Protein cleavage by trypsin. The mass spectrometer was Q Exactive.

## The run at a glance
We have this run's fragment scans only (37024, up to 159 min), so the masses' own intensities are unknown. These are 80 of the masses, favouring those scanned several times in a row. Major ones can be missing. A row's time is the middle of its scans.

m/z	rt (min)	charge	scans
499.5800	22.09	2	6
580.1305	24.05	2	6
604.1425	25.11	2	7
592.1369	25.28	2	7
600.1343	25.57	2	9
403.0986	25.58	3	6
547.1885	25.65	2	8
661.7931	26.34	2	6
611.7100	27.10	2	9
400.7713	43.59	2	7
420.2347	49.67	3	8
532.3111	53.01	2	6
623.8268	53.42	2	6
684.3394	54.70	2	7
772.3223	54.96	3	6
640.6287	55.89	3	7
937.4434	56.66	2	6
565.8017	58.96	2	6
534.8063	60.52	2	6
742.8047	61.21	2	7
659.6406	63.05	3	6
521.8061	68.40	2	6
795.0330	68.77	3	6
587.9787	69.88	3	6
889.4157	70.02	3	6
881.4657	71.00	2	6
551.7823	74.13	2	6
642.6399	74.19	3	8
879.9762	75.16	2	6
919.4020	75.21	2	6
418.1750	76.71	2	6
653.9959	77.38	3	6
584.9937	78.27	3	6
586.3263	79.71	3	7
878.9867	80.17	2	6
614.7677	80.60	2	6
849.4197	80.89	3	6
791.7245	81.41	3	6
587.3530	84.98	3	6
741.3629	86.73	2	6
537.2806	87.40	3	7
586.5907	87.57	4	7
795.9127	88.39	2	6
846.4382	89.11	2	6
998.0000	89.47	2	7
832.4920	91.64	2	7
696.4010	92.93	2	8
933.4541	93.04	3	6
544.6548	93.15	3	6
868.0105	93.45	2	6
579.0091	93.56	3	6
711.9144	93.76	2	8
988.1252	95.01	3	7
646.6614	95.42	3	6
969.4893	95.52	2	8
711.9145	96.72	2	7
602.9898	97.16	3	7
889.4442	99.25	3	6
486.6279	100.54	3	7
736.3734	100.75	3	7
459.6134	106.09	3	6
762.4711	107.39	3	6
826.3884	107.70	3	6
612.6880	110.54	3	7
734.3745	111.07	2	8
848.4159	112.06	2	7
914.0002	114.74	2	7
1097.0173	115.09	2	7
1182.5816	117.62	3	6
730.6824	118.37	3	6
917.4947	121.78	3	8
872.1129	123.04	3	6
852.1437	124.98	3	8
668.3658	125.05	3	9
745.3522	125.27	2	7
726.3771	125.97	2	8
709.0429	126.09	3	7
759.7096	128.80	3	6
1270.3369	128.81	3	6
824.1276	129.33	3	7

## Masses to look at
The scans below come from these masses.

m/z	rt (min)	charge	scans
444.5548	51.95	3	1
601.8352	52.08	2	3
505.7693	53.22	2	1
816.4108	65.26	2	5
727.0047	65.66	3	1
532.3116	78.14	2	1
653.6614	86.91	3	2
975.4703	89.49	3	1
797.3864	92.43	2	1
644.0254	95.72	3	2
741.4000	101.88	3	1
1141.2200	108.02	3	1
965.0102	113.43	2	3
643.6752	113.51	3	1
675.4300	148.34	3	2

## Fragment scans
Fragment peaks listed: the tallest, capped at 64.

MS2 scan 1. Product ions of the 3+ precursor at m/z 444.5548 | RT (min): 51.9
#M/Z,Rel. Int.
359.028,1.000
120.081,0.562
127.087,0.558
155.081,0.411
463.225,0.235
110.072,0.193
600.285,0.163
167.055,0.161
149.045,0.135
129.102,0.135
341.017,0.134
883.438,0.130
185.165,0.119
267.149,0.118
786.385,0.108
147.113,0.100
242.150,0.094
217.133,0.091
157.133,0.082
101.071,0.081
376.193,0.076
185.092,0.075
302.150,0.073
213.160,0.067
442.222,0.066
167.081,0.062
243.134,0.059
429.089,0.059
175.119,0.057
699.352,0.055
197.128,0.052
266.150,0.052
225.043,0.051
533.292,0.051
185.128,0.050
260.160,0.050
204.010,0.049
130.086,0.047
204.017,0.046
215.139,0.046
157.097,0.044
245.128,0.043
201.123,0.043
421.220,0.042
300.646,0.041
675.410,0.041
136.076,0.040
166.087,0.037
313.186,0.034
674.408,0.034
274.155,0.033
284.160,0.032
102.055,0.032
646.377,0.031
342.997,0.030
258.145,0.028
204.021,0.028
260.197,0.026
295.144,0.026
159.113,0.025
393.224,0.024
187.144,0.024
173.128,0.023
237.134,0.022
Peptide: GPFFPSVHSGSGR
Estimated confidence: firm
Close rivals: none close
Peak identities: {"110.072": "immonium H", "120.081": "immonium F", "127.087": "a2", "155.081": "b2", "157.097": "PS-CO internal", "167.081": "PS-H2O internal", "175.119": "y1", "185.092": "PS internal", "217.133": "PF-CO internal", "237.134": "VH internal", "245.128": "PF internal", "266.150": "PSV-H2O internal", "267.149": "FF-CO internal", "274.155": "a3", "284.160": "PSV internal", "295.144": "FF internal", "300.646": "y6^2", "302.150": "b3", "376.193": "y4", "421.220": "PSVH internal", "442.222": "y9^2", "463.225": "y5", "600.285": "y6", "699.352": "y7", "786.385": "y8", "883.438": "y9"}

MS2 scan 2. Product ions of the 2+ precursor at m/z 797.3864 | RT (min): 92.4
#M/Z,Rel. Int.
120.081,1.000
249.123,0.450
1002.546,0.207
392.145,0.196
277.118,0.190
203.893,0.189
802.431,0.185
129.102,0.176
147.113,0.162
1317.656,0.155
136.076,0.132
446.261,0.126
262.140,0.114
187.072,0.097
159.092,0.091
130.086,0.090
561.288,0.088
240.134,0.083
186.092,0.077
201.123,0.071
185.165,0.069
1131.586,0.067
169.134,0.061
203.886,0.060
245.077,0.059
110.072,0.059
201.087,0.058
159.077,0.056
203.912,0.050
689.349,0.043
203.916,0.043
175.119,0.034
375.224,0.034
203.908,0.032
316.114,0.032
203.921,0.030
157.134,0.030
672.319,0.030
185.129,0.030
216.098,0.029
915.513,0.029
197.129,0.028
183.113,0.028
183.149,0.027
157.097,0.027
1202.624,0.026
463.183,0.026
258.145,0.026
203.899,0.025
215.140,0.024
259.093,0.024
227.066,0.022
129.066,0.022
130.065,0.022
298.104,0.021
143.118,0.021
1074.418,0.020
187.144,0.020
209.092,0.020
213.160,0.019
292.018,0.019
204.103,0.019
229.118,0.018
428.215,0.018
Peptide: FEDAESLLQDALDK
Estimated confidence: firm
Close rivals: none close
Peak identities: {"120.081": "immonium F", "129.102": "y1-H2O", "130.086": "y1-NH3", "147.113": "y1", "157.134": "AL-CO internal", "159.077": "DA-CO internal", "183.113": "SL-H2O internal", "185.129": "AL internal", "187.072": "DA internal", "201.087": "AE internal", "201.123": "SL internal", "227.066": "ED-H2O internal", "229.118": "LD internal", "245.077": "ED internal", "249.123": "a2", "262.140": "y2", "277.118": "b2", "298.104": "EDA-H2O internal", "316.114": "EDA internal", "375.224": "y3", "392.145": "b3", "428.215": "LQDA internal", "446.261": "y4", "463.183": "b4", "561.288": "y5", "672.319": "y6-NH3", "689.349": "y6", "802.431": "y7", "915.513": "y8", "1002.546": "y9", "1131.586": "y10", "1202.624": "y11", "1317.656": "y12"}

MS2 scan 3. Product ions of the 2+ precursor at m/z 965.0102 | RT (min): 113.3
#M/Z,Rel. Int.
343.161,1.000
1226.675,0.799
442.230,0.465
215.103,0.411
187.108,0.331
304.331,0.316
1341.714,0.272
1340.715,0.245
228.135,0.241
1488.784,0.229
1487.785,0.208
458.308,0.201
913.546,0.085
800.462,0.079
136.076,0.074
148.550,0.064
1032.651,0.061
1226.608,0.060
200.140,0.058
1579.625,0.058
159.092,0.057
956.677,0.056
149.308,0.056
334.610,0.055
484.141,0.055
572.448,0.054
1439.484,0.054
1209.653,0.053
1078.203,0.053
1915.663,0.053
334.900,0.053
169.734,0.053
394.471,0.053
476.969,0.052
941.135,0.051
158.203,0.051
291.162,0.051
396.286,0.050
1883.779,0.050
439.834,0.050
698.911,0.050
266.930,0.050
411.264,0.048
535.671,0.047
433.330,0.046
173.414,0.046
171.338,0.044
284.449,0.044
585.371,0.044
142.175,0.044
Peptide: DVQVFNPSEILNDLVAR
Estimated confidence: firm
Close rivals: none close
Peak identities: {"187.108": "a2", "200.140": "VQ-CO internal", "215.103": "b2", "228.135": "VQ internal", "343.161": "b3", "442.230": "b4", "458.308": "y4", "800.462": "y7", "913.546": "y8", "1209.653": "y11-NH3", "1226.675": "y11", "1340.715": "y12", "1341.714": "y12 M+1", "1487.785": "y13", "1488.784": "y13 M+1"}

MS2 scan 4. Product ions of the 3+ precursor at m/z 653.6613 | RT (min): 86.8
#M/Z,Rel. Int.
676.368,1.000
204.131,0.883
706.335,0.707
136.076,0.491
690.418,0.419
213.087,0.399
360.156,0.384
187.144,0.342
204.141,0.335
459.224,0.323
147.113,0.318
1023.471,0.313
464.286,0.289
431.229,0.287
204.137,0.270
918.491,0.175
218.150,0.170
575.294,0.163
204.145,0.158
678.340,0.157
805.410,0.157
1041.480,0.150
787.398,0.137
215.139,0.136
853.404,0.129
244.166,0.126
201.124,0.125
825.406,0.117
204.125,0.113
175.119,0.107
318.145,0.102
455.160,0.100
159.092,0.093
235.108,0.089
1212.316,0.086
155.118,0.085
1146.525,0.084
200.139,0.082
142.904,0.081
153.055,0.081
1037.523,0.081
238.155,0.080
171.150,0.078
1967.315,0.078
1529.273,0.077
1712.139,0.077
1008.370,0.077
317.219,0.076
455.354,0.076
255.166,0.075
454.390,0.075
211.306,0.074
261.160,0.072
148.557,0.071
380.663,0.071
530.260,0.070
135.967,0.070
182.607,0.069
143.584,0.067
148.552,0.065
Peptide: SRFPSMFSTLEPDFVAK
Estimated confidence: firm
Close rivals: none close
Peak identities: {"147.113": "y1", "200.139": "y2-H2O", "201.124": "y2-NH3", "218.150": "y2", "317.219": "y3", "360.156": "PDF internal", "459.224": "PDFV internal", "464.286": "y4", "530.260": "PDFVA internal", "575.294": "b5", "676.368": "y6", "678.340": "a6", "706.335": "b6", "787.398": "y7-H2O", "805.410": "y7", "825.406": "a7", "853.404": "b7", "918.491": "y8", "1023.471": "b9-H2O", "1041.480": "b9"}

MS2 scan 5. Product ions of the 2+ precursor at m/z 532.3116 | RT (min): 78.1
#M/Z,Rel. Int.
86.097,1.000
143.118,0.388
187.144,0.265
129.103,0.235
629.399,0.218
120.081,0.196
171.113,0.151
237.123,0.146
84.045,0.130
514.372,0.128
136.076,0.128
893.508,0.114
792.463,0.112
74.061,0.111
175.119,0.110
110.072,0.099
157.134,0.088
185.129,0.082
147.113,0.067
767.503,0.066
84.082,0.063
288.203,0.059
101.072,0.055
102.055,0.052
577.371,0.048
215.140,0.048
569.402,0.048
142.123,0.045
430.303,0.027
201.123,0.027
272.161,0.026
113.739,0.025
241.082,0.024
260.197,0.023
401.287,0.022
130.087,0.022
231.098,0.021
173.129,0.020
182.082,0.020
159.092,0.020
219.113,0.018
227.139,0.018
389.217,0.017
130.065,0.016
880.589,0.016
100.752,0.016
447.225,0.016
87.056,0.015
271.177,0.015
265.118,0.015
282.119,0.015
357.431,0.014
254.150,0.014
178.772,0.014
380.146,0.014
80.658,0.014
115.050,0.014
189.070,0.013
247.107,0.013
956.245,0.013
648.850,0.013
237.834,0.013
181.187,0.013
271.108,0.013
Peptide: GLTYDLLIR
Estimated confidence: firm
Close rivals: none close
Peak identities: {"74.061": "immonium T", "86.097": "immonium L/I", "136.076": "immonium Y", "143.118": "a2", "171.113": "b2", "175.119": "y1", "187.144": "LT-CO internal", "215.140": "LT internal", "237.123": "TY-CO internal", "247.107": "TY-H2O internal", "254.150": "b3-H2O", "265.118": "TY internal", "271.177": "y2-NH3", "272.161": "b3", "288.203": "y2", "380.146": "TYD internal", "401.287": "y3", "514.372": "y4", "629.399": "y5", "792.463": "y6", "893.508": "y7"}

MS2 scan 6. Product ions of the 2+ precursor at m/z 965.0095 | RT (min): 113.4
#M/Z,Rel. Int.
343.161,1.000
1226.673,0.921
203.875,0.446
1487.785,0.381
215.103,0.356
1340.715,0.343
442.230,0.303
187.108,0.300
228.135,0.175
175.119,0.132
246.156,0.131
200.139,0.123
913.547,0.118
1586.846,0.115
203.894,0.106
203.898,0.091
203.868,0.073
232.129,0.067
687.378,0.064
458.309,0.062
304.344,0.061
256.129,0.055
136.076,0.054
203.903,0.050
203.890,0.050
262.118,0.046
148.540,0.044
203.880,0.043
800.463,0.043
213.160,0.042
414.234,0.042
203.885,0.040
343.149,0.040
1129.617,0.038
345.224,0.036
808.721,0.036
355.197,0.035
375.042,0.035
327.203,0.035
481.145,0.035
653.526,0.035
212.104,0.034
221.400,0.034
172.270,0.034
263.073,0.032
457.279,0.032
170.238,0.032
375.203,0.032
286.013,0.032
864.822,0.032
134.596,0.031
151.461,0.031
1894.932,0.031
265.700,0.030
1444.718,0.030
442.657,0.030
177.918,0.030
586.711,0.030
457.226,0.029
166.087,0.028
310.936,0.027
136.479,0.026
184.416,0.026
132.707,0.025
Same precursor as scan 3 and at about the same time. Shared peaks include that scan's b3, b4, y4, y7, y8, y11, y12 and y13.
Peptide: DVQVFNPSEILNDLVAR
Estimated confidence: firm
Close rivals: none close
Peak identities: {"175.119": "y1", "187.108": "a2", "200.139": "VQ-CO internal", "212.104": "NP internal", "213.160": "LV internal", "215.103": "b2", "228.135": "VQ internal", "246.156": "y2", "262.118": "FN internal", "327.203": "VQV internal", "343.161": "b3", "345.224": "y3", "375.203": "QVF internal", "414.234": "a4", "442.230": "b4", "457.279": "y8^2", "458.309": "y4", "687.378": "y6", "800.463": "y7", "913.547": "y8", "1129.617": "y10", "1226.673": "y11", "1340.715": "y12", "1487.785": "y13", "1586.846": "y14"}

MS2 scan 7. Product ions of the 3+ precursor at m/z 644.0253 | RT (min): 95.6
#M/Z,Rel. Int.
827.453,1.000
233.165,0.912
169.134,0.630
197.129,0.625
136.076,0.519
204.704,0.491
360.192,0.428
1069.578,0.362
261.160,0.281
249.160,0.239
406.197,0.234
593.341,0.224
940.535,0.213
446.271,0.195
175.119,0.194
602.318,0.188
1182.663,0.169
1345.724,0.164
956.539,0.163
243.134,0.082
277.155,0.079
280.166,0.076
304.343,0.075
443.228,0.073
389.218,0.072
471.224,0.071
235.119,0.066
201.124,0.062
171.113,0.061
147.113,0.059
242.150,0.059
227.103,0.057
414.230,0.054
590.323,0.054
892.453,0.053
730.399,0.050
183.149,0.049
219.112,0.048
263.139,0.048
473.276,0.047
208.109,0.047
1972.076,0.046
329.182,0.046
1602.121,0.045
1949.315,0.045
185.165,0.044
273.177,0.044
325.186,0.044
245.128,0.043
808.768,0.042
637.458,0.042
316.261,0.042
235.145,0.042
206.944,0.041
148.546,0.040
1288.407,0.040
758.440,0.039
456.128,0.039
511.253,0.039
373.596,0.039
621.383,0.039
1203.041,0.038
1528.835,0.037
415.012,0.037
Peptide: FLQPVYLELPHFSALR
Estimated confidence: firm
Close rivals: none close
Peak identities: {"136.076": "immonium Y", "169.134": "PV-CO internal", "175.119": "y1", "197.129": "PV internal", "233.165": "a2", "235.119": "PH internal", "235.145": "VY-CO internal", "242.150": "LQ internal", "243.134": "LE internal", "249.160": "YL-CO internal", "261.160": "b2", "263.139": "VY internal", "277.155": "YL internal", "325.186": "QPV internal", "360.192": "PVY internal", "389.218": "b3", "406.197": "YLE internal", "414.230": "y7^2", "446.271": "y4", "473.276": "PVYL internal", "593.341": "y5", "602.318": "PVYLE internal", "730.399": "y6", "827.453": "y7", "940.535": "y8", "1069.578": "y9", "1182.663": "y10", "1345.724": "y11"}

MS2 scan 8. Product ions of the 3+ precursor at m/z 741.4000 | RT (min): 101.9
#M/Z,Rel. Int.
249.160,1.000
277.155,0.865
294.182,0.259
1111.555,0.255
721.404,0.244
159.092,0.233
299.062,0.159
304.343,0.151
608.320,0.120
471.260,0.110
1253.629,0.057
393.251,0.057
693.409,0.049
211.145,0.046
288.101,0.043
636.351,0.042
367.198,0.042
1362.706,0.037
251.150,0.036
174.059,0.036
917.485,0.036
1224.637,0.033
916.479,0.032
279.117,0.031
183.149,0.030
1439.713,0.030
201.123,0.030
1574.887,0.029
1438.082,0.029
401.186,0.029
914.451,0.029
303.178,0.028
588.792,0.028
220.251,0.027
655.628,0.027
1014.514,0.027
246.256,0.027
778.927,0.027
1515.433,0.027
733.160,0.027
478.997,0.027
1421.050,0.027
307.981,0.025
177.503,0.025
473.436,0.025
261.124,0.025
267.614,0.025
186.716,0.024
Peptide: IYIPPYLHLPSQYGWVFK at M+1
Estimated confidence: good
Close rivals: none close
Peak identities: {"159.092": "immonium W", "183.149": "IP-CO internal", "211.145": "IP internal", "249.160": "a2", "251.150": "LH internal", "261.124": "PY internal", "277.155": "b2", "294.182": "y2", "393.251": "y3", "471.260": "YIPP internal", "608.320": "PPYLH internal", "636.351": "y5", "721.404": "PPYLHL internal", "916.479": "y15^2", "1014.514": "y8", "1111.555": "y9", "1224.637": "y10"}

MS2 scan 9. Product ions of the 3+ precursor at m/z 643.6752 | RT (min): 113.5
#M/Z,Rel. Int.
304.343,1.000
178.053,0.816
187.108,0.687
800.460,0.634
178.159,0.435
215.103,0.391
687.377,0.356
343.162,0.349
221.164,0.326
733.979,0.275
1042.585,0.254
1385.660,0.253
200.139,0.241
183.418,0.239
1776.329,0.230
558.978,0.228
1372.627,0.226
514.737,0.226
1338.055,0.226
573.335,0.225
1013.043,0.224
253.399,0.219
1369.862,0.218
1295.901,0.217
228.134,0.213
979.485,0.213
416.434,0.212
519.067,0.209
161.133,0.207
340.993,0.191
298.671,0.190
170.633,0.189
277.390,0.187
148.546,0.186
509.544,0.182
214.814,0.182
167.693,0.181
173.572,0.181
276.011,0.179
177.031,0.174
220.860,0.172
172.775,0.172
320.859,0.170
Same neutral mass as scan 6, at another charge and at about the same time. The peaks in common include that scan's b2, b3, y6 and y7.
Peptide: DVQVFNPSEILNDLVAR
Estimated confidence: good
Close rivals: none close
Peak identities: {"187.108": "a2", "215.103": "b2", "343.162": "b3", "573.335": "y5", "687.377": "y6", "800.460": "y7", "1042.585": "y9"}

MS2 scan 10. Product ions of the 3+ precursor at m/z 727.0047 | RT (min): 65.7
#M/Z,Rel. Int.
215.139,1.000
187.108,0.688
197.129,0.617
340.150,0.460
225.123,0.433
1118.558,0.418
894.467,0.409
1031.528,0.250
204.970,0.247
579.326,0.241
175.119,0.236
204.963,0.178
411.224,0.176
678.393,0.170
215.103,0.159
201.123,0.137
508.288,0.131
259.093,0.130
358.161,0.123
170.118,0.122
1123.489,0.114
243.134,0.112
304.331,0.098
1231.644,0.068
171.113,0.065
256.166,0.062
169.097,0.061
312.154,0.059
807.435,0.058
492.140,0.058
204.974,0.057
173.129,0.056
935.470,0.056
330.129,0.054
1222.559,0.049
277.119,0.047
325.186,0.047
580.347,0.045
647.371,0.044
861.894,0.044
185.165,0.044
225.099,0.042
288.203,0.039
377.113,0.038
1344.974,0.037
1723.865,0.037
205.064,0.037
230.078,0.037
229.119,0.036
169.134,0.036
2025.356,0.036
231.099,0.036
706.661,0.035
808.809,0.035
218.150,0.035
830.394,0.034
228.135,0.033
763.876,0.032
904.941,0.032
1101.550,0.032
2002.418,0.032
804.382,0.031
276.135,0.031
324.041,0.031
Peptide: EIDVDGDGM[Oxidation]ISHSEVAGYLR
Estimated confidence: firm
Close rivals: none close
Peak identities: {"171.113": "VA internal", "173.129": "IS-CO internal", "175.119": "y1", "187.108": "DV-CO internal", "201.123": "IS internal", "205.064": "GM[Oxidation] internal", "215.103": "DV internal", "215.139": "a2", "225.099": "SH internal", "225.123": "b2-H2O", "228.135": "VAG internal", "229.119": "ID internal", "230.078": "GDG internal", "243.134": "b2", "288.203": "y2", "330.129": "DVD internal", "340.150": "b3-H2O", "358.161": "b3", "377.113": "GDGM[Oxidation] internal", "508.288": "y4", "579.326": "y5", "678.393": "y6", "804.382": "y15^2", "807.435": "y7", "861.894": "y16^2", "894.467": "y8", "1031.528": "y9", "1118.558": "y10", "1231.644": "y11"}

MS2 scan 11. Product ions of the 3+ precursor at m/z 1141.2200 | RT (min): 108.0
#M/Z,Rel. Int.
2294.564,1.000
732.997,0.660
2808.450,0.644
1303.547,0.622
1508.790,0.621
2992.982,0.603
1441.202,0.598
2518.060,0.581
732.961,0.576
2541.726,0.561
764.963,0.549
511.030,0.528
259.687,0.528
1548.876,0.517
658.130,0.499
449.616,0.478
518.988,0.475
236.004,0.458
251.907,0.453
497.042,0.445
Peptide: no peptide assigned

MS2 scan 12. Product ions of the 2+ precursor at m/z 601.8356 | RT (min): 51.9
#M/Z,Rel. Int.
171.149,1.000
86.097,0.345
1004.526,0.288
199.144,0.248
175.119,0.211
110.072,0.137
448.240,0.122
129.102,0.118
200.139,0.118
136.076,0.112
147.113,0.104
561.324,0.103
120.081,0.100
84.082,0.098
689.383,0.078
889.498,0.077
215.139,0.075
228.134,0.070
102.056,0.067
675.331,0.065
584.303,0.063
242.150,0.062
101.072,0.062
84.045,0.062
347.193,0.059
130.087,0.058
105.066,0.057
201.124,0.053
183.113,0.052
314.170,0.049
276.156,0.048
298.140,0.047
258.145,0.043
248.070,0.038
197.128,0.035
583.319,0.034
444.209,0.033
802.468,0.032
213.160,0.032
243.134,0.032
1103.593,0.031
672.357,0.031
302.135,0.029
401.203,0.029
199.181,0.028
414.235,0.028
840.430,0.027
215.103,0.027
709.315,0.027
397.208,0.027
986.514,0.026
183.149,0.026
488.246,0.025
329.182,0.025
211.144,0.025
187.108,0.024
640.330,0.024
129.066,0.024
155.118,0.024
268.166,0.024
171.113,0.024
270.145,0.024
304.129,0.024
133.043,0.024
Peptide: VVDSLQLTAEK
Estimated confidence: firm
Close rivals: none close
Peak identities: {"84.045": "immonium E-H2O", "84.082": "immonium K-NH3", "86.097": "immonium L/I", "101.072": "immonium Q", "102.056": "immonium E", "129.102": "y1-H2O", "130.087": "y1-NH3", "147.113": "y1", "171.149": "a2", "183.113": "SL-H2O internal", "187.108": "VD-CO internal", "197.128": "LT-H2O internal", "199.144": "b2", "201.124": "SL internal", "215.103": "VD internal", "215.139": "LT internal", "242.150": "LQ internal", "258.145": "y2-H2O", "276.156": "y2", "302.135": "VDS internal", "314.170": "b3", "329.182": "y3-H2O", "347.193": "y3", "401.203": "b4", "414.235": "QLTA internal", "444.209": "DSLQ internal", "448.240": "y4", "561.324": "y5", "672.357": "y6-NH3", "689.383": "y6", "802.468": "y7", "889.498": "y8", "986.514": "y9-H2O", "1004.526": "y9", "1103.593": "y10"}

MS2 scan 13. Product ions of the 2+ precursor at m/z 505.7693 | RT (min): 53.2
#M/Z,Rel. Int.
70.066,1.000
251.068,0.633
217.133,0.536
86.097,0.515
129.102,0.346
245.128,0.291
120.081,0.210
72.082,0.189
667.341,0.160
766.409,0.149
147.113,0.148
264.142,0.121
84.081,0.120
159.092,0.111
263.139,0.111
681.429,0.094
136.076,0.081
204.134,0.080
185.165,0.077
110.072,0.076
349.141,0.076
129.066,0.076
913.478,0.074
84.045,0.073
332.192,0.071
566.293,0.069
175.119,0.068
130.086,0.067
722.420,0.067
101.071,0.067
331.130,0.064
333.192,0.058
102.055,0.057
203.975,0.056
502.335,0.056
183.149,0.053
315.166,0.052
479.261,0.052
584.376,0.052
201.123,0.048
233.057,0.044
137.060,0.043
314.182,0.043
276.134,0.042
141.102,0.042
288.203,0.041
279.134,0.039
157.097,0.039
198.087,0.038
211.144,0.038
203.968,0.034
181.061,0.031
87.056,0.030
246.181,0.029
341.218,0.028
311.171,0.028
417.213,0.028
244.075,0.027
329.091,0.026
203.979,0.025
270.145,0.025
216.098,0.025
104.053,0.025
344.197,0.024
Peptide: PFVTSFQGK
Estimated confidence: firm
Close rivals: none close
Peak identities: {"70.066": "immonium P", "72.082": "immonium V", "84.045": "immonium Q-NH3", "84.081": "immonium K-NH3", "101.071": "immonium Q", "120.081": "immonium F", "129.102": "y1-H2O", "130.086": "y1-NH3", "147.113": "y1", "201.123": "VT internal", "204.134": "y2", "217.133": "a2", "245.128": "b2", "276.134": "FQ internal", "314.182": "y3-H2O", "315.166": "y3-NH3", "332.192": "y3", "344.197": "b3", "479.261": "y4", "566.293": "y5", "667.341": "y6", "766.409": "y7", "913.478": "y8"}

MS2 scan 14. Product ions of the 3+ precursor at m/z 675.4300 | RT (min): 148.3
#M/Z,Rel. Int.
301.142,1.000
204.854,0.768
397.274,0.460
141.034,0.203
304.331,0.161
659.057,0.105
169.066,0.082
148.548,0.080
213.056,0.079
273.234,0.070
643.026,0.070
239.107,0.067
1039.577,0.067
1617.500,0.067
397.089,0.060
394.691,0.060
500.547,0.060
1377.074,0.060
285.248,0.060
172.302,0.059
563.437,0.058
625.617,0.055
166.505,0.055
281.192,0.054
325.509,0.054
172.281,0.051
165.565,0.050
Peptide: none found

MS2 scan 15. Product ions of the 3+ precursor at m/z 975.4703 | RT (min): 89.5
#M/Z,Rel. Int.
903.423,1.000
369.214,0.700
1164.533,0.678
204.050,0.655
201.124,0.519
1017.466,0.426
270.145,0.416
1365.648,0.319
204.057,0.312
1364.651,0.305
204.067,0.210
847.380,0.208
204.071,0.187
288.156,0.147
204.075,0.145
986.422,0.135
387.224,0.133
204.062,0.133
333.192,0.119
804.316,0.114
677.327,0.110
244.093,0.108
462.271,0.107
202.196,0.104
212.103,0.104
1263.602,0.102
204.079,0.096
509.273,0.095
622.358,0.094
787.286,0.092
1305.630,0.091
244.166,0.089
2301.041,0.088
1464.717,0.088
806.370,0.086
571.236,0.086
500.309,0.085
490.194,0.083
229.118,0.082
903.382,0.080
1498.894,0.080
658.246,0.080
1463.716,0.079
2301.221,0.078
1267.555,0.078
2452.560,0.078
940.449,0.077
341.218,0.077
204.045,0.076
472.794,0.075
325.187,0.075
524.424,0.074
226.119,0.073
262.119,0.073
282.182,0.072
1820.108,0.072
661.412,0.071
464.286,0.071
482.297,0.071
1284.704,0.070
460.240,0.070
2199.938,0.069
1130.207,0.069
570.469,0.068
Peptide: SISVLGTPNYDANEVTVFNPETN[Deamidated]QWK
Estimated confidence: tentative
Close rivals: SISVLGTPNYDANEVTVFNPETNQ[Deamidated]WK (speculative)
Positional isomers that this scan does not fully resolve.
Peak identities (top candidate): {"201.124": "b2", "212.103": "PN internal", "229.118": "EV internal", "244.093": "NE internal", "262.119": "FN internal", "270.145": "b3-H2O", "288.156": "b3", "333.192": "y2", "369.214": "b4-H2O", "387.224": "b4", "482.297": "b5-H2O", "490.194": "PNYD internal", "500.309": "b5", "571.236": "PETN[Deamidated]Q internal", "677.327": "y5", "806.370": "y6", "903.423": "y7", "1017.466": "y8", "1164.533": "y9", "1263.602": "y10", "1364.651": "y11", "1365.648": "y11 M+1", "1463.716": "y12", "1464.717": "y12 M+1"}

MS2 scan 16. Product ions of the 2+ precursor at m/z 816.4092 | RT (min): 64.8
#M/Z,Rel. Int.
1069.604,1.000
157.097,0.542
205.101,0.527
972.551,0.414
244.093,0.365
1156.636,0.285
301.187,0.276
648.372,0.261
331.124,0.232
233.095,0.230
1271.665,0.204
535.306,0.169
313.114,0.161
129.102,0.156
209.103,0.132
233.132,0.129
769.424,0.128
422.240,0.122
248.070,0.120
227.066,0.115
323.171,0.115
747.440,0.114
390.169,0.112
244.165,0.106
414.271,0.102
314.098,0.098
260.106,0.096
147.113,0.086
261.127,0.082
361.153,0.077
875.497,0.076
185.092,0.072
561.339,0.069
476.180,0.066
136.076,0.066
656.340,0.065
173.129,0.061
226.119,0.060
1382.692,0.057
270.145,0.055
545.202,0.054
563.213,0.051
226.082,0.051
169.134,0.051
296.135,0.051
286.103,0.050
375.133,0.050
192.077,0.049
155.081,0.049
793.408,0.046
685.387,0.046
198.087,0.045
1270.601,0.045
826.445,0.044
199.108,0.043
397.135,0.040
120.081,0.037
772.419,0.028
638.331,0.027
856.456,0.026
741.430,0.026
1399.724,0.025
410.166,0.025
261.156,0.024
Peptide: M[Oxidation]IEVEEISPVNEVK
Estimated confidence: good
Close rivals: none close
Peak identities: {"129.102": "y1-H2O", "147.113": "y1", "233.132": "a2", "261.127": "b2", "390.169": "b3", "685.387": "y6", "772.419": "y7"}

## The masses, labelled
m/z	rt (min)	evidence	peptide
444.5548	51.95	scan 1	GPFFPSVHSGSGR
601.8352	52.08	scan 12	VVDSLQLTAEK
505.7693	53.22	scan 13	PFVTSFQGK
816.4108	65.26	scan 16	M[Oxidation]IEVEEISPVNEVK
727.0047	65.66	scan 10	EIDVDGDGM[Oxidation]ISHSEVAGYLR
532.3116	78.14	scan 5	GLTYDLLIR
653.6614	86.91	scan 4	SRFPSMFSTLEPDFVAK
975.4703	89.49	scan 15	SISVLGTPNYDANEVTVFNPETN[Deamidated]QWK (site uncertain)
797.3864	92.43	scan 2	FEDAESLLQDALDK
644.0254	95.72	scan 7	FLQPVYLELPHFSALR
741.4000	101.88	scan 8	IYIPPYLHLPSQYGWVFK at M+1
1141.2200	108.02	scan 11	unassigned
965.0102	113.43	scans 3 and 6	DVQVFNPSEILNDLVAR
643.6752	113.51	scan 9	DVQVFNPSEILNDLVAR
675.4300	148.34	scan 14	unassigned